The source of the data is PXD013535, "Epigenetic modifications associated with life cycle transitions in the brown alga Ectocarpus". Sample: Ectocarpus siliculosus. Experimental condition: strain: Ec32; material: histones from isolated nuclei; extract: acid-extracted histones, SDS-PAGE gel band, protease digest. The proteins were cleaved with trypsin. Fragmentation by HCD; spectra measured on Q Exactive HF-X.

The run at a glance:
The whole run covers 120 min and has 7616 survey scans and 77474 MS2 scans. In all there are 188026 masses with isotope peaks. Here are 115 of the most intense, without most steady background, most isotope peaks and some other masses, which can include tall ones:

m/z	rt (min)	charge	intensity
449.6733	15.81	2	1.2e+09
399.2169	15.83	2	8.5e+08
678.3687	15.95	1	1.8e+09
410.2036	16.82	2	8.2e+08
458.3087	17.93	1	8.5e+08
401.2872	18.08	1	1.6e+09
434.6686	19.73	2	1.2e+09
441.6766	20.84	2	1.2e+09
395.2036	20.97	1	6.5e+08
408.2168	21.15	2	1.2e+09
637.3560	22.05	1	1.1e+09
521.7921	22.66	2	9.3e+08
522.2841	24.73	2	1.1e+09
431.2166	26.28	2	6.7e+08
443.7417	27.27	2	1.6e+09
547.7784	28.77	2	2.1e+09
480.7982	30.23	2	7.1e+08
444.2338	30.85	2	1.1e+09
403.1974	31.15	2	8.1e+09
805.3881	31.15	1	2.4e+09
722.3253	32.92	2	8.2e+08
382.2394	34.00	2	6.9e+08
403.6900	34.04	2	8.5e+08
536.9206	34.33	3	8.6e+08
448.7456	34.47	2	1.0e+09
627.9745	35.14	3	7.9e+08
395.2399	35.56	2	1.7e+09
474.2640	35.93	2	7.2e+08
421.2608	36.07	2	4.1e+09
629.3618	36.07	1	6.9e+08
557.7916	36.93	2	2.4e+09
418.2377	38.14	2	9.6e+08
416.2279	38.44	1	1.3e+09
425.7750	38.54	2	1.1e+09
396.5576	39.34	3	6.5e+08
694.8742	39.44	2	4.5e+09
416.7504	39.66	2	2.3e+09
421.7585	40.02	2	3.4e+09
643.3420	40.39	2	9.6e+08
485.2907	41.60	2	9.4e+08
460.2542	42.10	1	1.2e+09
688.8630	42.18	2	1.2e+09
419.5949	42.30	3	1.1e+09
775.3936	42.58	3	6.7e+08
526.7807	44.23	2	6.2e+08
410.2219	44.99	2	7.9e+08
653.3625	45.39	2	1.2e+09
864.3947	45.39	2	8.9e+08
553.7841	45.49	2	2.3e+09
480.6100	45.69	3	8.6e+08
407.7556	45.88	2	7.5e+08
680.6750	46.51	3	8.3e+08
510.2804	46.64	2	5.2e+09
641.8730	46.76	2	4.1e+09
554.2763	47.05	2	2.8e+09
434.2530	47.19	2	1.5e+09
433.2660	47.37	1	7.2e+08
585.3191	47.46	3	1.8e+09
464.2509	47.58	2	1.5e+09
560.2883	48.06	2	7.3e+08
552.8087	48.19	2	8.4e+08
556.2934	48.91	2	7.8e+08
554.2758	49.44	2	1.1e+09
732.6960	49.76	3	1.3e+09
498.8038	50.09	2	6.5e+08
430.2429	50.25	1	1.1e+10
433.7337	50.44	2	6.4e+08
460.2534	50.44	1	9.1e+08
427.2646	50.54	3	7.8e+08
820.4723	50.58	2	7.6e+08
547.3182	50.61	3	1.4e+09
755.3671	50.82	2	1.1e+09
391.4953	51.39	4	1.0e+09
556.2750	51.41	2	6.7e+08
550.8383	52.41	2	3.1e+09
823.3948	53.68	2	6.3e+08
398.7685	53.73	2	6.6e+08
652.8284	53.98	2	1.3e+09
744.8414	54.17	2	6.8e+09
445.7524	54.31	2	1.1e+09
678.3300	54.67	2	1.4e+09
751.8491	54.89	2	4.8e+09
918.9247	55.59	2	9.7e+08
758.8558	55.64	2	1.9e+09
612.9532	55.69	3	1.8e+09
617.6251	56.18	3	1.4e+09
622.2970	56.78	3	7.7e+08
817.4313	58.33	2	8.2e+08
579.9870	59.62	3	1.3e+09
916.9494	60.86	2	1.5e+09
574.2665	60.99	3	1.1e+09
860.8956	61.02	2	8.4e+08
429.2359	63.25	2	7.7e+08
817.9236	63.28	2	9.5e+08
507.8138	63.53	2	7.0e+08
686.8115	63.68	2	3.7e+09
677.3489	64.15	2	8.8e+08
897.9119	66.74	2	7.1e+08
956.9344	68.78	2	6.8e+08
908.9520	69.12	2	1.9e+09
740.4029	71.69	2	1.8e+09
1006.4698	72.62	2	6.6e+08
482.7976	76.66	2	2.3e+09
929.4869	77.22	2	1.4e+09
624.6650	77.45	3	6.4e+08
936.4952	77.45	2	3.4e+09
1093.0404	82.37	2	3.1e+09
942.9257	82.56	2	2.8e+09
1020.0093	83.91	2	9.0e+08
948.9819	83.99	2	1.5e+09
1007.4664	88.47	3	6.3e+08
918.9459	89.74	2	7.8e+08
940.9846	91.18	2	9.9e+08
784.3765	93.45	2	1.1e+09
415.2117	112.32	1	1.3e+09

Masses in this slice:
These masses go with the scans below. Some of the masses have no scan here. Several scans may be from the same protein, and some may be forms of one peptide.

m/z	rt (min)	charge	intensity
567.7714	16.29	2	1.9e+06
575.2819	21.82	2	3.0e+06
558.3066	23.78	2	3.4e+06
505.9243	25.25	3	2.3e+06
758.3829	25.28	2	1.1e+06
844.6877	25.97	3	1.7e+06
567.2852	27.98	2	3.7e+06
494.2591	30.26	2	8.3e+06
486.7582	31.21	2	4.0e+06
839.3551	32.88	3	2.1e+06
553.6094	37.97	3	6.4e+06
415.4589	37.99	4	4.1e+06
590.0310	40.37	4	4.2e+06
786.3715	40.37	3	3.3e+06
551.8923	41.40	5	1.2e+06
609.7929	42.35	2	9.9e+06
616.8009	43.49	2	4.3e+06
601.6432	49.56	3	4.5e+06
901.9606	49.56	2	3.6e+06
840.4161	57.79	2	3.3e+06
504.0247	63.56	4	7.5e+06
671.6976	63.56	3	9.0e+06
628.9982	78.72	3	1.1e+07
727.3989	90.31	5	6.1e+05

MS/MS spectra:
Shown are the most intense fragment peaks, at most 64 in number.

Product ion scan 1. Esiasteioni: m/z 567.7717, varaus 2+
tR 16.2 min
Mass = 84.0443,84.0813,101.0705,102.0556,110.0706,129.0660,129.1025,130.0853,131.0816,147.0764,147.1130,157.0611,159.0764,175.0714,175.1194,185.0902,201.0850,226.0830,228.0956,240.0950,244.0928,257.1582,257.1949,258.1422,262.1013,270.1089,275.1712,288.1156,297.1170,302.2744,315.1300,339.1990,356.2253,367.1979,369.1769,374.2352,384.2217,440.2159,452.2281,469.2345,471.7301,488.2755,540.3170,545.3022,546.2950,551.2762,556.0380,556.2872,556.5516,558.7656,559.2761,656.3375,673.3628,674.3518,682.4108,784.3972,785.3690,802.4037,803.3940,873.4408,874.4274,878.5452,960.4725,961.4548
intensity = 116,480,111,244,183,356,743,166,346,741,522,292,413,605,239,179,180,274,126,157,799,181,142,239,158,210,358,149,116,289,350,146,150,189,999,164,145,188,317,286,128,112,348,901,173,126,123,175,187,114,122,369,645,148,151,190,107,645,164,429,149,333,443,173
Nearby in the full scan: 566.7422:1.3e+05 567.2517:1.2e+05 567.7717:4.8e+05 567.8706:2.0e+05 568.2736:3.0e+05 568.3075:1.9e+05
Call: SSSAEQGNVQK - 99%
Source protein: 30S ribosomal protein S1 (Esi_0038_0064, D8LLY2)
Interpreted peaks: 84.0443 -> E-H2O immonium; 84.0813 -> K-NH3 immonium; 101.0705 -> Q immonium; 102.0556 -> E immonium; 129.1025 -> y1-H2O; 130.0853 -> y1-NH3; 131.0816 -> int(SA-CO); 147.0764 -> a2; 147.1130 -> y1; 157.0611 -> b2-H2O; 159.0764 -> int(SA); 175.0714 -> b2; 201.0850 -> int(AE); 244.0928 -> b3-H2O; 257.1582 -> y2-H2O; 258.1422 -> y2-NH3; 262.1013 -> b3; 275.1712 -> y2; 315.1300 -> b4-H2O; 374.2352 -> y3; 471.7301 -> y9-H2O++; 488.2755 -> y4; 545.3022 -> y5; 558.7656 -> p-H2O++; 656.3375 -> y6-NH3; 673.3628 -> y6; 784.3972 -> y7-H2O; 785.3690 -> y7-NH3; 802.4037 -> y7; 873.4408 -> y8; 960.4725 -> y9

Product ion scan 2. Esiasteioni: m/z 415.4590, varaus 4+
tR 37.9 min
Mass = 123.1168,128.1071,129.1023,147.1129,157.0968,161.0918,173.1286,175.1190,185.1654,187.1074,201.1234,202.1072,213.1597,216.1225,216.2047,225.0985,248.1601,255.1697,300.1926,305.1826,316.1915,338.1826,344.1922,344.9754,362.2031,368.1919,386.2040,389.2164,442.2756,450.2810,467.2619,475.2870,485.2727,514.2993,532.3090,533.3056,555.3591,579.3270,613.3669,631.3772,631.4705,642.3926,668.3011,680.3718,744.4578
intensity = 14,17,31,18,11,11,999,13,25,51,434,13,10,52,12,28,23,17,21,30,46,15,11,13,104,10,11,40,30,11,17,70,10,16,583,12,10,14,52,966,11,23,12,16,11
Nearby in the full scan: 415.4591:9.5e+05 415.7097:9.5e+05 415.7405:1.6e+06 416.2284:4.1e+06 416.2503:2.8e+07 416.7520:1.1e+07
Call: DVSHLAGSDPTEFRK - 90%
Source protein: 30S ribosomal protein S1 (Esi_0038_0064, D8LLY2)
Interpreted peaks: 129.1023 -> y1-H2O; 147.1129 -> y1; 187.1074 -> a2; 389.2164 -> y6++; 450.2810 -> y3; 579.3270 -> y4; 680.3718 -> y5
Probable co-eluting peptide: SLVGLGGTK (2+, m/z 416.25): 201.1234 -> b2; 248.1601 -> y2; 300.1926 -> b3; 305.1826 -> y3; 362.2031 -> y4; 475.2870 -> y5; 532.3090 -> y6; 631.3772 -> y7; 744.4578 -> y8

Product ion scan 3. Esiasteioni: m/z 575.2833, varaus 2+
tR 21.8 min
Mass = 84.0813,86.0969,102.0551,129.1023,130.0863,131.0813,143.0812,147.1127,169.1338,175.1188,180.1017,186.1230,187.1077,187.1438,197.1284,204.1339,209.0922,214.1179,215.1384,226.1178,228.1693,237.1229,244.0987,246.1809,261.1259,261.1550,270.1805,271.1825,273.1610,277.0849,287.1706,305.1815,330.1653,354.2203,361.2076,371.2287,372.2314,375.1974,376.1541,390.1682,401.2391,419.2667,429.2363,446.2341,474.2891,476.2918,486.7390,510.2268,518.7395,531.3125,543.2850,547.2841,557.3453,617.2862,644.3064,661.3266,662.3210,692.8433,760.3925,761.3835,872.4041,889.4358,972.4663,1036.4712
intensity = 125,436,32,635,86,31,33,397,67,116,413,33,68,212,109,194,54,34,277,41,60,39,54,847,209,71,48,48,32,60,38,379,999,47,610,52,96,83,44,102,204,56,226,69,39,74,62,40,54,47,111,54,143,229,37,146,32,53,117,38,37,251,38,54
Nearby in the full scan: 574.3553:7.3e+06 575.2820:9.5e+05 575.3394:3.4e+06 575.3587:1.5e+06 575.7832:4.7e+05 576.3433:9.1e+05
Call: IM[Oxidation]EVNTANNK - 99%
Source protein: 30S ribosomal protein S1 (Esi_0038_0064, D8LLY2)
Interpreted peaks: 84.0813 -> K-NH3 immonium; 86.0969 -> L/I immonium; 102.0551 -> E immonium; 129.1023 -> y1-H2O; 130.0863 -> y1-NH3; 147.1127 -> y1; 197.1284 -> b2-CH4SO; 261.1259 -> b2; 261.1550 -> y2; 375.1974 -> y3; 376.1541 -> int(M[Oxidation]EV); 390.1682 -> b3; 446.2341 -> y4; 486.7390 -> y9-CH4SO++; 510.2268 -> y9-NH3++; 518.7395 -> y9++; 543.2850 -> p-CH4SO++; 547.2841 -> y5; 661.3266 -> y6; 760.3925 -> y7; 872.4041 -> y8-NH3; 889.4358 -> y8; 972.4663 -> y9-CH4SO; 1036.4712 -> y9

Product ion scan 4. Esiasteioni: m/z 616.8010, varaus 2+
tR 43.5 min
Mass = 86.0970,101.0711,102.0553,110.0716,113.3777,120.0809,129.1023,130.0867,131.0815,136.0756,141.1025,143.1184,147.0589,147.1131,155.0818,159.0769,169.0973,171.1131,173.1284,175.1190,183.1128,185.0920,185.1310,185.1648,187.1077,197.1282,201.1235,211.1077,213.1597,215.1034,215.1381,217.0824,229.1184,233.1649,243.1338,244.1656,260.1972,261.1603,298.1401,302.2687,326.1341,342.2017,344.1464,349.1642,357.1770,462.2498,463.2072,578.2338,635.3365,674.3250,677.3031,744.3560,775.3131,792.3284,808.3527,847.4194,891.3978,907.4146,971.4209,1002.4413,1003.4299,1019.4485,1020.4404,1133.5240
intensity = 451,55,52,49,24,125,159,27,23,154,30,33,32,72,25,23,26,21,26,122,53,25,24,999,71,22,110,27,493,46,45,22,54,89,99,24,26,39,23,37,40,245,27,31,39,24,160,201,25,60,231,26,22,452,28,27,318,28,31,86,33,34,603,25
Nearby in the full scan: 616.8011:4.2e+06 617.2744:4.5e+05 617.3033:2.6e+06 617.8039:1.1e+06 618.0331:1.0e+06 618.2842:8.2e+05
Call: VIEVDVDNC[Propionamide]R - 90%
Source protein: 30S ribosomal protein S1 (Esi_0038_0064, D8LLY2)
Interpreted peaks: 86.0970 -> L/I immonium; 102.0553 -> E immonium; 175.1190 -> y1; 185.1648 -> a2; 187.1077 -> int(VD-CO); 201.1235 -> int(EV-CO); 211.1077 -> int(EV-H2O); 213.1597 -> b2; 215.1034 -> int(VD); 215.1381 -> int(IE-CO); 229.1184 -> int(EV); 243.1338 -> int(IE); 326.1341 -> int(EVD-H2O); 342.2017 -> b3; 344.1464 -> int(EVD); 349.1642 -> y2; 463.2072 -> y3; 578.2338 -> y4; 677.3031 -> y5; 792.3284 -> y6; 891.3978 -> y7; 1020.4404 -> y8; 1133.5240 -> y9

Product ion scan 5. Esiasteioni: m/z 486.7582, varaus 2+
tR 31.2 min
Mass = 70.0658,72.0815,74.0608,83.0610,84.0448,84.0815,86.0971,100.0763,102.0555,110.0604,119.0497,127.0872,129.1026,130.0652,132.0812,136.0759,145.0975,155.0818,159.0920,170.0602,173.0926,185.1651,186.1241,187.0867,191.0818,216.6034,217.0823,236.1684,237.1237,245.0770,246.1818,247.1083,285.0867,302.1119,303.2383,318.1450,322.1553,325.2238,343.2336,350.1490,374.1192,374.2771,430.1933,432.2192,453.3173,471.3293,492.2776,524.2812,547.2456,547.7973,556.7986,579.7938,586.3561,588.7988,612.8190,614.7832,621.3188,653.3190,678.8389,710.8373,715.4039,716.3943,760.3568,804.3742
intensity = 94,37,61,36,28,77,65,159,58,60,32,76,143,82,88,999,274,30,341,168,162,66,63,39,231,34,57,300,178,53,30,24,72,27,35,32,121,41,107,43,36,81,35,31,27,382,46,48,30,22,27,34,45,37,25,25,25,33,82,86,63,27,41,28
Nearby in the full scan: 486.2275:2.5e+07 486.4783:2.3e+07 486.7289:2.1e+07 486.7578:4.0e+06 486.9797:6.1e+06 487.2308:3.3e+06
Call: VLNVDGEAR - 90%
Source protein: 30S ribosomal protein S1 (Esi_0038_0064, D8LLY2)
Interpreted peaks: 72.0815 -> V immonium; 84.0448 -> E-H2O immonium; 86.0971 -> L/I immonium; 102.0555 -> E immonium; 185.1651 -> a2; 432.2192 -> y4; 524.2812 -> b5-NH3; 547.2456 -> y5; 760.3568 -> y7

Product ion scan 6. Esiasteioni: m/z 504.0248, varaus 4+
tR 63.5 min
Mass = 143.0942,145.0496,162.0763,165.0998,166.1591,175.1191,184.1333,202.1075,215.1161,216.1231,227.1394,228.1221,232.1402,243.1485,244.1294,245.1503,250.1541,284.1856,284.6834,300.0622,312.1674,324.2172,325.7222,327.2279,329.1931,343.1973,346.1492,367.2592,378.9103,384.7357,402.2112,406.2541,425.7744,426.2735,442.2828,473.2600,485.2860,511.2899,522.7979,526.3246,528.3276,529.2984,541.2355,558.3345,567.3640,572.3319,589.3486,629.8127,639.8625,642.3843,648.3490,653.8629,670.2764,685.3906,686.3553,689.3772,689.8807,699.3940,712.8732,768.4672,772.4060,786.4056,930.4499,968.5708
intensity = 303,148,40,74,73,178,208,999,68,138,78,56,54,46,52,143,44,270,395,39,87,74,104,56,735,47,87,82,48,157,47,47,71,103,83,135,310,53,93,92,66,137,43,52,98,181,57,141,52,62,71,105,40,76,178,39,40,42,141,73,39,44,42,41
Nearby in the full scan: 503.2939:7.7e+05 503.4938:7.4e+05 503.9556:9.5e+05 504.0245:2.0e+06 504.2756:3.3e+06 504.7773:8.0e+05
Call: KDVSVLLGRDPDEFIPGR - 99%
Source protein: 30S ribosomal protein S1 (Esi_0038_0064, D8LLY2)
Interpreted peaks: 165.0998 -> y3++; 175.1191 -> y1; 215.1161 -> y2-NH3; 232.1402 -> y2; 244.1294 -> b2; 312.1674 -> y3-NH3; 329.1931 -> y3; 343.1973 -> b3; 511.2899 -> b5-H2O; 529.2984 -> b5; 589.3486 -> y5; 629.8127 -> y11++; 642.3843 -> b6; 648.3490 -> b12++; 686.3553 -> y12++; 712.8732 -> b13++; 786.4056 -> b14++

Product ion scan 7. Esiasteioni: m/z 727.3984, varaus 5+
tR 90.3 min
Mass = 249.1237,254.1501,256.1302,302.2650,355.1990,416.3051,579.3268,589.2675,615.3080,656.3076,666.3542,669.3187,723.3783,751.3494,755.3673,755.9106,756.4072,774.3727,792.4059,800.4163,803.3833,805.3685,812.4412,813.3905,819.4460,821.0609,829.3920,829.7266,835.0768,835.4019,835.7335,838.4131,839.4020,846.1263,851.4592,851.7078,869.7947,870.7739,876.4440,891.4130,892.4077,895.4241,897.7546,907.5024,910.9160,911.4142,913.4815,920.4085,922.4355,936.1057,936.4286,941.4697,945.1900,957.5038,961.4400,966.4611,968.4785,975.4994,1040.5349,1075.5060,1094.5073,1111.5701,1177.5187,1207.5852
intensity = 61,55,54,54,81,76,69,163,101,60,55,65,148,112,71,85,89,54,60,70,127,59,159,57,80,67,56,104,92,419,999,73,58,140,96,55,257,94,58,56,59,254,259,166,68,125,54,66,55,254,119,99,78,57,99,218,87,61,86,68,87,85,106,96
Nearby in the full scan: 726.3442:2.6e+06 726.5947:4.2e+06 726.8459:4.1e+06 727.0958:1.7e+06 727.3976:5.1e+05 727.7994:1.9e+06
Call: TLQQESLLLATVDRELAQLALSHQTEVNDLRK - 60%
Source protein: Uncharacterized protein (Esi_0044_0119, D8LNG0), if the peptide is right
Interpreted peaks: 416.3051 -> y3; 669.3187 -> b6-H2O; 755.9106 -> y13++; 756.4072 -> y13++ M+1; 800.4163 -> b7; 812.4412 -> y14++; 846.1263 -> y22+++; 869.7947 -> y23+++; 907.5024 -> y24+++; 913.4815 -> b8; 945.1900 -> y25+++; 957.5038 -> y8-NH3

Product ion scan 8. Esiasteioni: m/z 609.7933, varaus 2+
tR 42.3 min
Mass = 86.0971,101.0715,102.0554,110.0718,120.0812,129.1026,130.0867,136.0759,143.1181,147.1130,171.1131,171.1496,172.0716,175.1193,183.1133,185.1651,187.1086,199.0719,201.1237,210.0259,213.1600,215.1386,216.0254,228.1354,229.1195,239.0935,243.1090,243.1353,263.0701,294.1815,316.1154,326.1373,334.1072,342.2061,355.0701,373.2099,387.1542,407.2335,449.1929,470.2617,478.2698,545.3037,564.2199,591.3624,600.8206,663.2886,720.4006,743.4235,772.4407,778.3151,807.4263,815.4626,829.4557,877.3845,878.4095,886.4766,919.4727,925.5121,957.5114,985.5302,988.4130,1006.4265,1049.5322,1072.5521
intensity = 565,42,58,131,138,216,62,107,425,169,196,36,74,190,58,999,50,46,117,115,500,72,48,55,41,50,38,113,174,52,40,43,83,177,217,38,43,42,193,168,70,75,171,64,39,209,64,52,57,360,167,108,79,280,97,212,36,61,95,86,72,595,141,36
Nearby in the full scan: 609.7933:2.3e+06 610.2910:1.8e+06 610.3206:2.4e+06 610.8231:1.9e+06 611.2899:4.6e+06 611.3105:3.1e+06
Relative to scan 4, the neutral mass is about 14.02 Da lighter. The peaks in common include scan 4's b2, b3 and y1. Shifted by that mass: that scan's y3 to 449.1929, y4 to 564.2199, y5 to 663.2886, y6 to 778.3151, y7 to 877.3845.
Call: VIEVDVDNC[Carbamidomethyl]R - 99%
Source protein: 30S ribosomal protein S1 (Esi_0038_0064, D8LLY2)
Interpreted peaks: 86.0971 -> L/I immonium; 102.0554 -> E immonium; 175.1193 -> y1; 185.1651 -> a2; 201.1237 -> int(EV-CO); 213.1600 -> b2; 215.1386 -> int(IE-CO); 229.1195 -> int(EV); 243.1353 -> int(IE); 342.2061 -> b3; 449.1929 -> y3; 564.2199 -> y4; 663.2886 -> y5; 778.3151 -> y6; 877.3845 -> y7; 988.4130 -> y8-H2O; 1006.4265 -> y8

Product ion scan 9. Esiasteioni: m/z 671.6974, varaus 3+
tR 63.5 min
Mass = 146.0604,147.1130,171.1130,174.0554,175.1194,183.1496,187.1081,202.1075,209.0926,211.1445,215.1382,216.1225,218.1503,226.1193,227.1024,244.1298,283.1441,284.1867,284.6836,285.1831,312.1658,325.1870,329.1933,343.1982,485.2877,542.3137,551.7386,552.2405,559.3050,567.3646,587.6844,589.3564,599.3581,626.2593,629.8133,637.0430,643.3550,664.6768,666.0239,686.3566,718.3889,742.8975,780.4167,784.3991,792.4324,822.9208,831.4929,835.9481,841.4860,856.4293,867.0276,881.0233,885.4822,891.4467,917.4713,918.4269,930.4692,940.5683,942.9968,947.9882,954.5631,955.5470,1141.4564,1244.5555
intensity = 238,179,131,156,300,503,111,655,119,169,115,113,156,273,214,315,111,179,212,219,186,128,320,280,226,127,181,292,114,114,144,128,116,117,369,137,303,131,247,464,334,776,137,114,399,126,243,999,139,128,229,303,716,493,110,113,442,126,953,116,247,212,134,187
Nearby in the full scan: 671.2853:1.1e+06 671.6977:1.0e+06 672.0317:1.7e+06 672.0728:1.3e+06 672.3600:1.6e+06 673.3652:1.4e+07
Same neutral mass as scan 6, at another charge and at about the same time. The peaks in common include that scan's b2, b3, y1, y3, y11++ and y12++.
Call: KDVSVLLGRDPDEFIPGR - 99%
Source protein: 30S ribosomal protein S1 (Esi_0038_0064, D8LLY2)
Interpreted peaks: 171.1130 -> int(LG); 175.1194 -> y1; 183.1496 -> int(IP-CO); 187.1081 -> int(VS); 211.1445 -> int(IP); 226.1193 -> b2-H2O; 227.1024 -> b2-NH3; 244.1298 -> b2; 312.1658 -> y3-NH3; 325.1870 -> b3-H2O; 329.1933 -> y3; 343.1982 -> b3; 542.3137 -> b10++; 629.8133 -> y11++; 666.0239 -> p-NH3+++; 686.3566 -> y12++; 718.3889 -> y6; 742.8975 -> y13++; 792.4324 -> y14++; 835.9481 -> y15++; 885.4822 -> y16++; 930.4692 -> y8; 942.9968 -> y17++

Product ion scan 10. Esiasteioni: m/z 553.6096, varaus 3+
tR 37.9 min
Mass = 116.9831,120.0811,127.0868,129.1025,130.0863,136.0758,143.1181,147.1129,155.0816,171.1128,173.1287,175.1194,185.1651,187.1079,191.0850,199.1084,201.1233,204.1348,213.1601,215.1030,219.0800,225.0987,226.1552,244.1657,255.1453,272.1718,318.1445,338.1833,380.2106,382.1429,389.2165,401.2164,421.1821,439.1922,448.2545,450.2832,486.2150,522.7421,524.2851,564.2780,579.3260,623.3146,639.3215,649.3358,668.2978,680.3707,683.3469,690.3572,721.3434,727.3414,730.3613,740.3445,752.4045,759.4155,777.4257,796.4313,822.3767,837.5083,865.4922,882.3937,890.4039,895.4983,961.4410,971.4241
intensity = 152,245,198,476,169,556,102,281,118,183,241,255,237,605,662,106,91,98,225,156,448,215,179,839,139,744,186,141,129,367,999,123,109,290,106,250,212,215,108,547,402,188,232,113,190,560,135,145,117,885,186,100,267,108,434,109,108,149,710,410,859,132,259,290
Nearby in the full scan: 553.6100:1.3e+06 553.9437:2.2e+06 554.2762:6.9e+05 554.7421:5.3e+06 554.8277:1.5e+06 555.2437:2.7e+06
Same neutral mass as scan 2, in a different charge state and at about the same time. Shared peaks include scan 2's y1, y3, y4, y5 and y6++.
Call: DVSHLAGSDPTEFRK - 99%
Source protein: 30S ribosomal protein S1 (Esi_0038_0064, D8LLY2)
Interpreted peaks: 120.0811 -> F immonium; 129.1025 -> y1-H2O; 130.0863 -> y1-NH3; 147.1129 -> y1; 187.1079 -> a2; 215.1030 -> b2; 338.1833 -> int(SHL); 380.2106 -> y6-H2O++; 389.2165 -> y6++; 421.1821 -> b4-H2O; 439.1922 -> b4; 450.2832 -> y3; 579.3260 -> y4; 623.3146 -> b6; 680.3707 -> y5; 759.4155 -> y6-H2O; 777.4257 -> y6; 882.3937 -> b9; 961.4410 -> b10-H2O

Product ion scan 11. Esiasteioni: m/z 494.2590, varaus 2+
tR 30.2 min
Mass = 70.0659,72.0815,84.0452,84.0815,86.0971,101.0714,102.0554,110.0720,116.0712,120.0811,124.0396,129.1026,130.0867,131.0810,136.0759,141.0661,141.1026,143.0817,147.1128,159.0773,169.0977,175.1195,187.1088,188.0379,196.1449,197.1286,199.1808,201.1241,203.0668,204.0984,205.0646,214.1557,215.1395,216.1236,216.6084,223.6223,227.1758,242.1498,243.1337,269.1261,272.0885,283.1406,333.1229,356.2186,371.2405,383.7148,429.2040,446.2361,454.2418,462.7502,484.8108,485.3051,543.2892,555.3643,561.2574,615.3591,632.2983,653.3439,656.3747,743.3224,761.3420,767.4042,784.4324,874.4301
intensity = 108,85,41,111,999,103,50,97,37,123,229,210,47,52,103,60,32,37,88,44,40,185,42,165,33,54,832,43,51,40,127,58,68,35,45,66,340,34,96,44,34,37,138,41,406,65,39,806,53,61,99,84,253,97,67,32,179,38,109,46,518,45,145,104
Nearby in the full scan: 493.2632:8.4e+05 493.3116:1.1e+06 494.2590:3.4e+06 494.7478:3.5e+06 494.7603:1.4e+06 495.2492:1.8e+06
Call: ILEADPSSR - 99%
Source protein: 30S ribosomal protein S1 (Esi_0038_0064, D8LLY2)
Interpreted peaks: 70.0659 -> P immonium; 84.0452 -> E-H2O immonium; 86.0971 -> L/I immonium; 102.0554 -> E immonium; 175.1195 -> y1; 199.1808 -> a2; 215.1395 -> int(LE-CO); 223.6223 -> y4++; 227.1758 -> b2; 243.1337 -> int(LE); 356.2186 -> b3; 429.2040 -> y4-NH3; 446.2361 -> y4; 561.2574 -> y5; 632.2983 -> y6; 761.3420 -> y7; 874.4301 -> y8

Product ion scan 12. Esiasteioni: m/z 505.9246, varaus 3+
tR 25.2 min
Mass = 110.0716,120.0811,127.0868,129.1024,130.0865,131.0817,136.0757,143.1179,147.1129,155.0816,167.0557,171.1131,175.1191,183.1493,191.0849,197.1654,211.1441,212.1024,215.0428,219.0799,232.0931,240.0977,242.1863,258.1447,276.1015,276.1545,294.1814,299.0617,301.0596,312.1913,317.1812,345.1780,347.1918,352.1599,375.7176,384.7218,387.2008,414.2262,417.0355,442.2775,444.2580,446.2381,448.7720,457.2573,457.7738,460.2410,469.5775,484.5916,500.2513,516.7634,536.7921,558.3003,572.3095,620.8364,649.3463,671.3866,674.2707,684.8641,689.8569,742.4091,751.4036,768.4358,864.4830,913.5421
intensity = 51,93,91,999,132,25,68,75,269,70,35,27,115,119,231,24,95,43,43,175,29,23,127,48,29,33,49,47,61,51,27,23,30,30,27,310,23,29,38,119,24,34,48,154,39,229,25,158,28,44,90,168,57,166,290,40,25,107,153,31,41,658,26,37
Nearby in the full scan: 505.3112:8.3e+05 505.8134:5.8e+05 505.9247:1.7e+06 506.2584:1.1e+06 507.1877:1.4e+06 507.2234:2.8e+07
Call: M[Oxidation]AGPASSRPALNAEK - 99%
Source protein: Uncharacterized protein (Esi_0044_0119, D8LNG0)
Interpreted peaks: 129.1024 -> y1-H2O; 130.0865 -> y1-NH3; 147.1129 -> y1; 155.0816 -> b2-CH4SO; 191.0849 -> a2; 212.1024 -> b3-CH4SO; 219.0799 -> b2; 258.1447 -> y2-H2O; 276.1015 -> b3; 276.1545 -> y2; 347.1918 -> y3; 414.2262 -> y12+++; 484.5916 -> p-CH4SO+++; 500.2513 -> p-NH3+++; 536.7921 -> y10++; 572.3095 -> y11++; 620.8364 -> y12++; 649.3463 -> y13++; 684.8641 -> y14++; 742.4091 -> y7

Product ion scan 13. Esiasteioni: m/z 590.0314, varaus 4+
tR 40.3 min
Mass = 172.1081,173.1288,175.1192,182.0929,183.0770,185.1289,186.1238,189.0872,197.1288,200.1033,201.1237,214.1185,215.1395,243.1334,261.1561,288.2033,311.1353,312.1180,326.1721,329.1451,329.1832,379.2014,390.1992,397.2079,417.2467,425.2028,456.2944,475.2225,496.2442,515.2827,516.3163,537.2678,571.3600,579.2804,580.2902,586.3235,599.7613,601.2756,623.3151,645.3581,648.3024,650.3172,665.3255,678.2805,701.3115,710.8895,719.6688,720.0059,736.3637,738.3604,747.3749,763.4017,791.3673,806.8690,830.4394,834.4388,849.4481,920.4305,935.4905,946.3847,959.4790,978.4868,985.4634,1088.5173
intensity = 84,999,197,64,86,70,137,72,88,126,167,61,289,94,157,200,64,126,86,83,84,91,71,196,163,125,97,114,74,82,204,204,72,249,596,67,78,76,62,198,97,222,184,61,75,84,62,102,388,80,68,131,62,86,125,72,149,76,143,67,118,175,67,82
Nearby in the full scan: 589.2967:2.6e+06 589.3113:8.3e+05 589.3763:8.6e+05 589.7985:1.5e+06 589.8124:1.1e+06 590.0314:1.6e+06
Call: SITSENIHSHYEEGQEVEIR - 99%
Source protein: 30S ribosomal protein S1 (Esi_0038_0064, D8LLY2)
Interpreted peaks: 173.1288 -> a2; 175.1192 -> y1; 201.1237 -> b2; 288.2033 -> y2; 417.2467 -> y3; 516.3163 -> y4; 645.3581 -> y5; 719.6688 -> y18+++; 720.0059 -> y18+++ M+1; 806.8690 -> y13++; 830.4394 -> y7; 920.4305 -> y15++; 959.4790 -> y8; 1088.5173 -> y9

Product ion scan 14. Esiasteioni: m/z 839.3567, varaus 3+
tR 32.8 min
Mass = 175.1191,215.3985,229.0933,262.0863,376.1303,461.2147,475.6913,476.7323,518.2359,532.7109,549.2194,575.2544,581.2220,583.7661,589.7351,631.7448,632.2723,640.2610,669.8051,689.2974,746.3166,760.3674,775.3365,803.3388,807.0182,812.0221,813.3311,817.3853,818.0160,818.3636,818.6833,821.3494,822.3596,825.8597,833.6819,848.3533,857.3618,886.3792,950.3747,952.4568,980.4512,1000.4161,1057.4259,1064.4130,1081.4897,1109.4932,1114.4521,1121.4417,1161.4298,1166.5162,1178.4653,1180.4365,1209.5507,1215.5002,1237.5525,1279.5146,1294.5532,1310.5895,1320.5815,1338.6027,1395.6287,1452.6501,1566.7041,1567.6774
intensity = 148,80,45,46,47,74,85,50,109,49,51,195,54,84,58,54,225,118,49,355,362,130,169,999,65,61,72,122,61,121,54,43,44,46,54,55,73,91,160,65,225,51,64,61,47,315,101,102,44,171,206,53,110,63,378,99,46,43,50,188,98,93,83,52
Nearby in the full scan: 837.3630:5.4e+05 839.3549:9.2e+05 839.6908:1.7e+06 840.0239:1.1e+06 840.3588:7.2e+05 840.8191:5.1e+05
Call: LTMREEGYEGATGGNM[Oxidation]GGGGGGGNDR - 99%
Source protein: 30S ribosomal protein S1 (Esi_0038_0064, D8LLY2)
Interpreted peaks: 175.1191 -> y1; 229.0933 -> int(GGN); 262.0863 -> int(NM[Oxidation]); 376.1303 -> int(GGNM[Oxidation]); 461.2147 -> y4; 475.6913 -> y11++; 518.2359 -> y5; 532.7109 -> y12++; 575.2544 -> y6; 581.2220 -> y14-NH3++; 583.7661 -> b10++; 589.7351 -> y14++; 631.7448 -> y15-NH3++; 632.2723 -> y7; 640.2610 -> y15++; 669.8051 -> b12++; 689.2974 -> y8; 746.3166 -> y9; 760.3674 -> b6; 775.3365 -> b15-NH3++; 803.3388 -> y10; 817.3853 -> b7; 833.6819 -> p-NH3+++; 848.3533 -> b16-H2O++; 857.3618 -> b16++; 886.3792 -> y11-CH4SO; 950.3747 -> y11; 952.4568 -> a8; 980.4512 -> b8; 1000.4161 -> y12-CH4SO; 1064.4130 -> y12; 1109.4932 -> b9; 1121.4417 -> y13; 1161.4298 -> y14-NH3; 1166.5162 -> b10; 1178.4653 -> y14; 1237.5525 -> b11; 1279.5146 -> y15; 1320.5815 -> b12-H2O; 1338.6027 -> b12; 1395.6287 -> b13; 1452.6501 -> b14; 1566.7041 -> b15

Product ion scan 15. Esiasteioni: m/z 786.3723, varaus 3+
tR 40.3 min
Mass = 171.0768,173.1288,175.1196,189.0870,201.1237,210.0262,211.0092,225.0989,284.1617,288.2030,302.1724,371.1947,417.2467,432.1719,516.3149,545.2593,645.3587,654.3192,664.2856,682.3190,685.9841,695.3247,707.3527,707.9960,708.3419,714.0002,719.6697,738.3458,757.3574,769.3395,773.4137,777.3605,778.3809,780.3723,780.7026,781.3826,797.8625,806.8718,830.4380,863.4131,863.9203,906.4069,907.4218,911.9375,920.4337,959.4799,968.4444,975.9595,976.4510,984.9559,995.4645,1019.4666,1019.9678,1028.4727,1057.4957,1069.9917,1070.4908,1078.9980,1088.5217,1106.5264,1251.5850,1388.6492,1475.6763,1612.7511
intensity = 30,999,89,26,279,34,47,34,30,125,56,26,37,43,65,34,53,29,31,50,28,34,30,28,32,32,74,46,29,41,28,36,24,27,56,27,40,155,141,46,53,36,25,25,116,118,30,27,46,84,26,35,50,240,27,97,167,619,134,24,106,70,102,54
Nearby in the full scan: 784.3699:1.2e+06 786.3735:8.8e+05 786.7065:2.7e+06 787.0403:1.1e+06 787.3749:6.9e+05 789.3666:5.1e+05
The same neutral mass as scan 13, at another charge and at about the same time. Shared peaks include scan 13's y4, y5, y7, y8, y9, y13++, y15++ and y18+++.
Call: SITSENIHSHYEEGQEVEIR - 99%
Source protein: 30S ribosomal protein S1 (Esi_0038_0064, D8LLY2)
Interpreted peaks: 171.0768 -> int(TS-H2O); 173.1288 -> a2; 175.1196 -> y1; 189.0870 -> int(TS); 201.1237 -> b2; 225.0989 -> int(HS); 284.1617 -> b3-H2O; 288.2030 -> y2; 302.1724 -> b3; 371.1947 -> b4-H2O; 417.2467 -> y3; 432.1719 -> int(TSEN); 516.3149 -> y4; 545.2593 -> b10-NH3++; 645.3587 -> y5; 685.9841 -> y17+++; 719.6697 -> y18+++; 738.3458 -> y12++; 757.3574 -> y19+++; 773.4137 -> y6; 780.3723 -> p-H2O+++; 780.7026 -> p-NH3+++; 797.8625 -> y13-H2O++; 806.8718 -> y13++; 830.4380 -> y7; 863.4131 -> y14++; 863.9203 -> y14++ M+1; 920.4337 -> y15++; 959.4799 -> y8; 975.9595 -> y16-H2O++; 976.4510 -> y16-NH3++; 984.9559 -> y16++; 1019.4666 -> y17-H2O++; 1019.9678 -> y17-NH3++; 1028.4727 -> y17++; 1069.9917 -> y18-H2O++; 1070.4908 -> y18-H2O++ M+1; 1078.9980 -> y18++; 1088.5217 -> y9; 1106.5264 -> b10; 1251.5850 -> y10; 1388.6492 -> y11; 1475.6763 -> y12; 1612.7511 -> y13

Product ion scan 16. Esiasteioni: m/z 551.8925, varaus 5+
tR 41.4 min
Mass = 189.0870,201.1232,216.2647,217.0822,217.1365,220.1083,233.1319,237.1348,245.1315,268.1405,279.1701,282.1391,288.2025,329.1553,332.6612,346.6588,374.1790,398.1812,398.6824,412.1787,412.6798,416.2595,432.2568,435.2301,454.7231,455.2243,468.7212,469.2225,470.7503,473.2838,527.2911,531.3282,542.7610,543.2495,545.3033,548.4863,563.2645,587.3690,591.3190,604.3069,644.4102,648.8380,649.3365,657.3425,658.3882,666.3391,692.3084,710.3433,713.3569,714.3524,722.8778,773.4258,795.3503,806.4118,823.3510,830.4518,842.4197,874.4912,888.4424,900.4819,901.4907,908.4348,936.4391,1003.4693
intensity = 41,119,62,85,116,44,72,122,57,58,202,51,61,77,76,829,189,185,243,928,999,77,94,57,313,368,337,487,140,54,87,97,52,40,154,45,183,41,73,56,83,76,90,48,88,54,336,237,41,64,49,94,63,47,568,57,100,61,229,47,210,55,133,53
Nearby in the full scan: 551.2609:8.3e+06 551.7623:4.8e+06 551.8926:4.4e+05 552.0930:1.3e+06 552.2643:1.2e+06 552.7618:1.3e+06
Call: unknown
Some peaks fit a peptide that may have been co-isolated: GDRPHEMIF (2+, m/z 551.26): 279.1701 -> y2; 329.1553 -> b3; 563.2645 -> b5; 692.3084 -> b6; 823.3510 -> b7; 936.4391 -> b8

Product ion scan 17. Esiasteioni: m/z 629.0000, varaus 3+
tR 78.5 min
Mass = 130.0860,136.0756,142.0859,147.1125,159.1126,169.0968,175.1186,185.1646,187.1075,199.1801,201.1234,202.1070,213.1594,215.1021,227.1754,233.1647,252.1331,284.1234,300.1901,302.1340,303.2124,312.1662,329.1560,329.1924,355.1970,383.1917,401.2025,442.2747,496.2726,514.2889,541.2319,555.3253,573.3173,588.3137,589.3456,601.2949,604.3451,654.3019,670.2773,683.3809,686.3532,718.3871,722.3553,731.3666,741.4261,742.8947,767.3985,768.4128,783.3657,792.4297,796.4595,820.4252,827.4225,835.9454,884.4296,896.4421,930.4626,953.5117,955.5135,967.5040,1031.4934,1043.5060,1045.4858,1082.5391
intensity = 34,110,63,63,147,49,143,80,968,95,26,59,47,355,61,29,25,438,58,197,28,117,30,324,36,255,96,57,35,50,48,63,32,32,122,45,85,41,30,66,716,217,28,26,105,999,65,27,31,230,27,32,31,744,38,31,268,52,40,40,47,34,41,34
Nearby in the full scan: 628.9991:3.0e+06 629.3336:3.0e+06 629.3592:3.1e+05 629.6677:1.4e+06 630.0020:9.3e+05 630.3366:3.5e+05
Compared with scan 6, this peptide measures about 128.09 Da lighter. Shared peaks include scan 6's y1, y3, y5 and y12++. Shifted by that mass, divided by the ion's charge: scan 6's b3 to 215.1021 (b2 here), b5 to 401.2025 (b4 here), b6 to 514.2889 (b5 here), b14++ to 722.3553 (b13++ here).
Call: DVSVLLGRDPDEFIPGR - 99%
Source protein: 30S ribosomal protein S1 (Esi_0038_0064, D8LLY2)
Interpreted peaks: 175.1186 -> y1; 185.1646 -> int(VL-CO); 187.1075 -> a2; 199.1801 -> int(LL-CO); 213.1594 -> int(VL); 215.1021 -> b2; 227.1754 -> int(LL); 284.1234 -> b3-H2O; 300.1901 -> int(SVL); 302.1340 -> b3; 312.1662 -> y3-NH3; 329.1560 -> int(GRD); 329.1924 -> y3; 383.1917 -> b4-H2O; 401.2025 -> b4; 442.2747 -> y4; 496.2726 -> b5-H2O; 514.2889 -> b5; 589.3456 -> y5; 601.2949 -> y10++; 686.3532 -> y12++; 718.3871 -> y6; 722.3553 -> b13++; 742.8947 -> y13++; 792.4297 -> y14++; 827.4225 -> b15++; 835.9454 -> y15++; 930.4626 -> y8; 955.5135 -> b9; 1045.4858 -> y9

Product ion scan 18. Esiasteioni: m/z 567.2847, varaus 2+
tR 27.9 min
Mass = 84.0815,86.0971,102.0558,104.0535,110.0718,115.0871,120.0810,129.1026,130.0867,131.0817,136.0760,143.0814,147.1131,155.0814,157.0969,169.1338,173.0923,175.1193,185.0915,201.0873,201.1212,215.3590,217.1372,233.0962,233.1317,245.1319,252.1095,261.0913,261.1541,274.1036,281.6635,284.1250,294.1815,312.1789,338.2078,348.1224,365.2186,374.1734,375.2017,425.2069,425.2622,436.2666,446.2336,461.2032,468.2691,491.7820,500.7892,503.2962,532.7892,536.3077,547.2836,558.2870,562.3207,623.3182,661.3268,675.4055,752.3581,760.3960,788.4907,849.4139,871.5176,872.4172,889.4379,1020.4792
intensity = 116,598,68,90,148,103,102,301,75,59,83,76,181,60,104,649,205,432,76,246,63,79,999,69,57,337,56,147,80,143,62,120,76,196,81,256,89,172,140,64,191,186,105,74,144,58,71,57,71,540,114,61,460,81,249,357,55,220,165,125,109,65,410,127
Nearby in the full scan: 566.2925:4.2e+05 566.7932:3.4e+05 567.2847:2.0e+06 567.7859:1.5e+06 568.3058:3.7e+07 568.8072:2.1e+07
Against scan 3, this peptide measures about 16.00 Da lighter. Shared peaks include that scan's y1, y2, y3, y4, y5, y6, y7 and y8. Shifted by that mass: scan 3's b2 to 245.1319, b3 to 374.1734, y9 to 1020.4792.
Call: IMEVNTANNK - 99%
Source protein: 30S ribosomal protein S1 (Esi_0038_0064, D8LLY2)
Interpreted peaks: 84.0815 -> K-NH3 immonium; 86.0971 -> L/I immonium; 102.0558 -> E immonium; 104.0535 -> M immonium; 129.1026 -> y1-H2O; 130.0867 -> y1-NH3; 147.1131 -> y1; 217.1372 -> a2; 245.1319 -> b2; 261.1541 -> y2; 374.1734 -> b3; 375.2017 -> y3; 446.2336 -> y4; 547.2836 -> y5; 661.3268 -> y6; 760.3960 -> y7; 872.4172 -> y8-NH3; 889.4379 -> y8; 1020.4792 -> y9

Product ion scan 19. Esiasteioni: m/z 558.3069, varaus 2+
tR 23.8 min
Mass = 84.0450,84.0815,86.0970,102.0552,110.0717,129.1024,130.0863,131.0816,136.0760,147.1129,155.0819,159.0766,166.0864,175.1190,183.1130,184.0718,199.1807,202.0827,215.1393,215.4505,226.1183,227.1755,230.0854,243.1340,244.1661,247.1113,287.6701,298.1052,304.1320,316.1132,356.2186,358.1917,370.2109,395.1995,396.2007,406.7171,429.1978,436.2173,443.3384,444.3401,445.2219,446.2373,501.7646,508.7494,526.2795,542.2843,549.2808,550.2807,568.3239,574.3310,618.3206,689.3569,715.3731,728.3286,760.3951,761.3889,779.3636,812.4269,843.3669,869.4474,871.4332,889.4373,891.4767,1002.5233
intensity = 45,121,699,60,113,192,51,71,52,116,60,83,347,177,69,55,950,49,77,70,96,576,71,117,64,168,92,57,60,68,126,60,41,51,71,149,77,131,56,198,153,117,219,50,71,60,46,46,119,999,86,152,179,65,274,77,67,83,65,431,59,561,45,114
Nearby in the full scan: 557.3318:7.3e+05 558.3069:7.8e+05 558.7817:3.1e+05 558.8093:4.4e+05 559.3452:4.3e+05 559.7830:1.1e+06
Compared with scan 11, the neutral mass is about 128.10 Da heavier. Recurring here: that scan's b2 and b3. Moved by the same mass, divided by the ion's charge: scan 11's y4 to 574.3310 (y5 here), y4++ to 287.6701 (y5++ here), y5 to 689.3569 (y6 here), y6 to 760.3951 (y7 here), y7 to 889.4373 (y8 here).
Call: ILEADPSSRK - 99%
Source protein: 30S ribosomal protein S1 (Esi_0038_0064, D8LLY2)
Interpreted peaks: 84.0450 -> E-H2O immonium; 84.0815 -> K-NH3 immonium; 86.0970 -> L/I immonium; 102.0552 -> E immonium; 129.1024 -> y1-H2O; 130.0863 -> y1-NH3; 147.1129 -> y1; 199.1807 -> a2; 215.1393 -> int(LE-CO); 227.1755 -> b2; 243.1340 -> int(LE); 287.6701 -> y5++; 298.1052 -> int(EAD-H2O); 316.1132 -> int(EAD); 356.2186 -> b3; 429.1978 -> int(LEAD); 436.2173 -> y8-H2O++; 445.2219 -> y8++; 501.7646 -> y9++; 542.2843 -> b5; 574.3310 -> y5; 689.3569 -> y6; 760.3951 -> y7; 871.4332 -> y8-H2O; 889.4373 -> y8; 1002.5233 -> y9
Probable co-eluting peptide: VM[Oxidation]GPPPTSGTR (2+, m/z 558.28): 175.1190 -> y1; 247.1113 -> b2; 304.1320 -> b3; 618.3206 -> y6; 715.3731 -> y7; 812.4269 -> y8; 869.4474 -> y9

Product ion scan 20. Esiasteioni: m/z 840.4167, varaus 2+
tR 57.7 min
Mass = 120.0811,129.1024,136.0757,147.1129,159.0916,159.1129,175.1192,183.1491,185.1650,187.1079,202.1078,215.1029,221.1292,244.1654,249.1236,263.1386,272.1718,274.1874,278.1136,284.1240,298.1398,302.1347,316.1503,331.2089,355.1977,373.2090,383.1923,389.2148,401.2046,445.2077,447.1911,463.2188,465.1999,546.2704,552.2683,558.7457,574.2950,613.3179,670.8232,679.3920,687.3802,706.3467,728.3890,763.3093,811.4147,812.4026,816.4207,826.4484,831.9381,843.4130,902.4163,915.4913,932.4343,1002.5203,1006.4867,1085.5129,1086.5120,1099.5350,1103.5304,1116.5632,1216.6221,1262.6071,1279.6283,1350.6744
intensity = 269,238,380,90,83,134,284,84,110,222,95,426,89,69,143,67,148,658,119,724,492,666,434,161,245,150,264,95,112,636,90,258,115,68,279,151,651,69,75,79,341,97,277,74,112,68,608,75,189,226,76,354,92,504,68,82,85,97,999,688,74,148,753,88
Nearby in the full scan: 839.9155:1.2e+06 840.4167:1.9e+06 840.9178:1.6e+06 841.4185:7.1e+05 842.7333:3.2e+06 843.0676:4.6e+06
Call: VDSVYNSVEIGQDVR - 99%
Source protein: 30S ribosomal protein S1 (Esi_0038_0064, D8LLY2)
Interpreted peaks: 136.0757 -> Y immonium; 175.1192 -> y1; 187.1079 -> a2; 215.1029 -> b2; 263.1386 -> int(VY); 274.1874 -> y2; 278.1136 -> int(YN); 284.1240 -> b3-H2O; 298.1398 -> int(SVE-H2O); 302.1347 -> b3; 316.1503 -> int(SVE); 373.2090 -> a4; 383.1923 -> b4-H2O; 389.2148 -> y3; 401.2046 -> b4; 465.1999 -> int(DSVY); 574.2950 -> y5; 687.3802 -> y6; 816.4207 -> y7; 915.4913 -> y8; 1002.5203 -> y9; 1099.5350 -> y10-NH3; 1116.5632 -> y10; 1262.6071 -> y11-NH3; 1279.6283 -> y11

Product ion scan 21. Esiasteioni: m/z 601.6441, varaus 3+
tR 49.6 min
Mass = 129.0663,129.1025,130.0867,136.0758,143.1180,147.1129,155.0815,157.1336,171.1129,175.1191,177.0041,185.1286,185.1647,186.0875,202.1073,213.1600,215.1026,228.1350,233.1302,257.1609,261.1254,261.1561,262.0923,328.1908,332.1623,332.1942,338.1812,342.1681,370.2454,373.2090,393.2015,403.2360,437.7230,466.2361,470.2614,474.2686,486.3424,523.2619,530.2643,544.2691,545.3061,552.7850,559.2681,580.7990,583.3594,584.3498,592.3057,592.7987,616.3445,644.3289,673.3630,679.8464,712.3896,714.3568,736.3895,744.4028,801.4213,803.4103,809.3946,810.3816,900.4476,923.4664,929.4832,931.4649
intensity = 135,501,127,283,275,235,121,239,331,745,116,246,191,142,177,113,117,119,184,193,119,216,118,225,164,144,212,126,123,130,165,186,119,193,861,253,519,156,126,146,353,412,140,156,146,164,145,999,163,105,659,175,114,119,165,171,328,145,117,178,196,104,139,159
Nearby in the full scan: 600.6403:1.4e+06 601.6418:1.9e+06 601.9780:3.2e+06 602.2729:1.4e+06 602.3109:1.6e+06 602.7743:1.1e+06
Call: VAGFGGAATAAGAGAGAAAAAGGK - 99%
Source protein: Uncharacterized protein (Esi_0044_0119, D8LNG0)
Interpreted peaks: 129.1025 -> y1-H2O; 130.0867 -> y1-NH3; 143.1180 -> a2; 147.1129 -> y1; 171.1129 -> b2; 186.0875 -> int(GGA); 228.1350 -> b3; 261.1561 -> y3; 332.1942 -> y4; 403.2360 -> y5; 474.2686 -> y6; 545.3061 -> y7; 616.3445 -> y8; 673.3630 -> y9; 714.3568 -> b9-H2O; 744.4028 -> y10; 801.4213 -> y11; 803.4103 -> b10; 929.4832 -> y13; 931.4649 -> b12

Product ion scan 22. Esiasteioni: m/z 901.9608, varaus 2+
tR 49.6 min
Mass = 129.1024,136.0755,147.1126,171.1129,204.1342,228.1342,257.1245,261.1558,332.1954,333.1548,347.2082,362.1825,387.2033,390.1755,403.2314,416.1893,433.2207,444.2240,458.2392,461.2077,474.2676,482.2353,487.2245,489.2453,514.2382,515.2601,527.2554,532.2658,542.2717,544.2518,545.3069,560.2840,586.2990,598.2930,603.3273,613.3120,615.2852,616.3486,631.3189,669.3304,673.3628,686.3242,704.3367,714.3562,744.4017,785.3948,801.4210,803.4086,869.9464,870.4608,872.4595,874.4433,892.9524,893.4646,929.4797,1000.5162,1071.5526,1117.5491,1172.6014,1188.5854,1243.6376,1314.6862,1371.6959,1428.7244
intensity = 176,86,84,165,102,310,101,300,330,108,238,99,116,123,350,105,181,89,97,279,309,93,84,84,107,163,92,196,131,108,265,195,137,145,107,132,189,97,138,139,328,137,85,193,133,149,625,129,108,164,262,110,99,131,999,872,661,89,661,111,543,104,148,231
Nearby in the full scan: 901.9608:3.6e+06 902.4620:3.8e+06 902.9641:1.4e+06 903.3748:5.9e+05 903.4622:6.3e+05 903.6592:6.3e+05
The same neutral mass as scan 21, at another charge and at about the same time. Recurring here: scan 21's y4, y5, y6, y7, y9, y10, y11 and y13.
Call: VAGFGGAATAAGAGAGAAAAAGGK - 99%
Source protein: Uncharacterized protein (Esi_0044_0119, D8LNG0)
Interpreted peaks: 129.1024 -> y1-H2O; 147.1126 -> y1; 171.1129 -> b2; 204.1342 -> y2; 228.1342 -> b3; 257.1245 -> int(GGAA); 261.1558 -> y3; 332.1954 -> y4; 333.1548 -> int(AGFG); 403.2314 -> y5; 474.2676 -> y6; 489.2453 -> b6; 542.2717 -> b7-H2O; 545.3069 -> y7; 560.2840 -> b7; 603.3273 -> a8; 613.3120 -> b8-H2O; 631.3189 -> b8; 673.3628 -> y9; 714.3562 -> b9-H2O; 744.4017 -> y10; 785.3948 -> b10-H2O; 801.4210 -> y11; 803.4086 -> b10; 872.4595 -> y12; 874.4433 -> b11; 892.9524 -> p-H2O++; 929.4797 -> y13; 1000.5162 -> y14; 1071.5526 -> y15; 1172.6014 -> y16; 1243.6376 -> y17; 1314.6862 -> y18; 1371.6959 -> y19; 1428.7244 -> y20

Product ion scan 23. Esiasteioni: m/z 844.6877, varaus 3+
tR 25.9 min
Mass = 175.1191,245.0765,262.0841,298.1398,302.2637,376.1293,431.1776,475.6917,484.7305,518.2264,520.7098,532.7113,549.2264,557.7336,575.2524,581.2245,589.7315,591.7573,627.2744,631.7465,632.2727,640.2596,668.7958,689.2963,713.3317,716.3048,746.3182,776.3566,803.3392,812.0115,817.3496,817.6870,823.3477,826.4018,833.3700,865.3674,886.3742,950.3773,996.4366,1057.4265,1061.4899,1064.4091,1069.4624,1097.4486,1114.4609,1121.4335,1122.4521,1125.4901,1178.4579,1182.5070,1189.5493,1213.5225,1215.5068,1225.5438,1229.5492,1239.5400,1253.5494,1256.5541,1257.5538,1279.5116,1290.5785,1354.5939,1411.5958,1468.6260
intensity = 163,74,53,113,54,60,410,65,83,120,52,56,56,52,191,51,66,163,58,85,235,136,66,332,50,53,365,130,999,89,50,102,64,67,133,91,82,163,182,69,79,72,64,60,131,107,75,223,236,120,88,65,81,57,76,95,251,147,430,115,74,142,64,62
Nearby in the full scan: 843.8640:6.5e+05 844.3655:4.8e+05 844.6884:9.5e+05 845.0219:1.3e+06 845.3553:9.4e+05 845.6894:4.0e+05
Against scan 14, the neutral mass is about 15.99 Da heavier. Shared peaks include scan 14's y11++, y12, y12++, y13, y14, y14++, y15 and y15++. Shifted by that mass: that scan's b6 to 776.3566, b7 to 833.3700, b8 to 996.4366, b9 to 1125.4901, b10 to 1182.5070.
Call: LTM[Oxidation]REEGYEGATGGNM[Oxidation]GGGGGGGNDR - 99%
Source protein: 30S ribosomal protein S1 (Esi_0038_0064, D8LLY2)
Interpreted peaks: 175.1191 -> y1; 262.0841 -> int(NM[Oxidation]); 376.1293 -> int(GGNM[Oxidation]); 475.6917 -> y11++; 518.2264 -> y5; 532.7113 -> y12++; 557.7336 -> y14-CH4SO++; 575.2524 -> y6; 581.2245 -> y14-NH3++; 589.7315 -> y14++; 591.7573 -> b10++; 627.2744 -> b11++; 631.7465 -> y15-NH3++; 632.2727 -> y7; 640.2596 -> y15++; 668.7958 -> b12-H2O++; 689.2963 -> y8; 746.3182 -> y9; 776.3566 -> b6; 803.3392 -> y10; 823.3477 -> p-CH4SO+++; 833.3700 -> b7; 865.3674 -> b16++; 886.3742 -> y11-CH4SO; 950.3773 -> y11; 996.4366 -> b8; 1061.4899 -> b9-CH4SO; 1064.4091 -> y12; 1114.4609 -> y14-CH4SO; 1121.4335 -> y13; 1125.4901 -> b9; 1178.4579 -> y14; 1182.5070 -> b10; 1189.5493 -> b11-CH4SO; 1215.5068 -> y15-CH4SO; 1225.5438 -> a11; 1253.5494 -> b11; 1279.5116 -> y15; 1354.5939 -> b12; 1411.5958 -> b13; 1468.6260 -> b14

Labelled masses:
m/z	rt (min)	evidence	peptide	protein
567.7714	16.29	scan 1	SSSAEQGNVQK	30S ribosomal protein S1 (D8LLY2)
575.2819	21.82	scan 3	IM[Oxidation]EVNTANNK	30S ribosomal protein S1 (D8LLY2)
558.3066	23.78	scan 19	ILEADPSSRK	30S ribosomal protein S1 (D8LLY2)
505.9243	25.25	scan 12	M[Oxidation]AGPASSRPALNAEK	Uncharacterized protein (D8LNG0)
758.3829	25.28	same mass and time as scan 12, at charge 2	M[Oxidation]AGPASSRPALNAEK	Uncharacterized protein (D8LNG0)
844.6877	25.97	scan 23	LTM[Oxidation]REEGYEGATGGNM[Oxidation]GGGGGGGNDR	30S ribosomal protein S1 (D8LLY2)
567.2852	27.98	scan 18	IMEVNTANNK	30S ribosomal protein S1 (D8LLY2)
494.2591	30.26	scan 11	ILEADPSSR	30S ribosomal protein S1 (D8LLY2)
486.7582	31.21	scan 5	VLNVDGEAR	30S ribosomal protein S1 (D8LLY2)
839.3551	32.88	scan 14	LTMREEGYEGATGGNM[Oxidation]GGGGGGGNDR	30S ribosomal protein S1 (D8LLY2)
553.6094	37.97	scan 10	DVSHLAGSDPTEFRK	30S ribosomal protein S1 (D8LLY2)
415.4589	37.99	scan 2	DVSHLAGSDPTEFRK	30S ribosomal protein S1 (D8LLY2)
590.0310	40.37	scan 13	SITSENIHSHYEEGQEVEIR	30S ribosomal protein S1 (D8LLY2)
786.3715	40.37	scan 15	SITSENIHSHYEEGQEVEIR	30S ribosomal protein S1 (D8LLY2)
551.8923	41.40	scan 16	unlabelled	-
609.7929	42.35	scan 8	VIEVDVDNC[Carbamidomethyl]R	30S ribosomal protein S1 (D8LLY2)
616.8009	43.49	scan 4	VIEVDVDNC[Propionamide]R	30S ribosomal protein S1 (D8LLY2)
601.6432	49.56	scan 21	VAGFGGAATAAGAGAGAAAAAGGK	Uncharacterized protein (D8LNG0)
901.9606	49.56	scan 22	VAGFGGAATAAGAGAGAAAAAGGK	Uncharacterized protein (D8LNG0)
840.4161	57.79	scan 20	VDSVYNSVEIGQDVR	30S ribosomal protein S1 (D8LLY2)
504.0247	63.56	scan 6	KDVSVLLGRDPDEFIPGR	30S ribosomal protein S1 (D8LLY2)
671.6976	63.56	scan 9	KDVSVLLGRDPDEFIPGR	30S ribosomal protein S1 (D8LLY2)
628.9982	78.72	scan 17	DVSVLLGRDPDEFIPGR	30S ribosomal protein S1 (D8LLY2)
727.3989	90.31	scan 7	TLQQESLLLATVDRELAQLALSHQTEVNDLRK (uncertain)	Uncharacterized protein (D8LNG0), if the peptide is right

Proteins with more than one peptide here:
- Scans 1, 2, 3, 4, 5, 6, 8, 9, 10, 11, 13, 14, 15, 17, 18, 19, 20 and 23: 12 peptides of 30S ribosomal protein S1 (Esi_0038_0064, D8LLY2). These scans cover residues 175-183, 195-205, 304-318, 350-379, 441-455, 458-467, 470-495, 567-576 and 596-613 of its 749 residues.
- Scans 12, 21 and 22: 2 peptides of Uncharacterized protein (Esi_0044_0119, D8LNG0). These scans cover residues 156-170 and 187-210 of its 279 residues. Scan 7 may belong here too.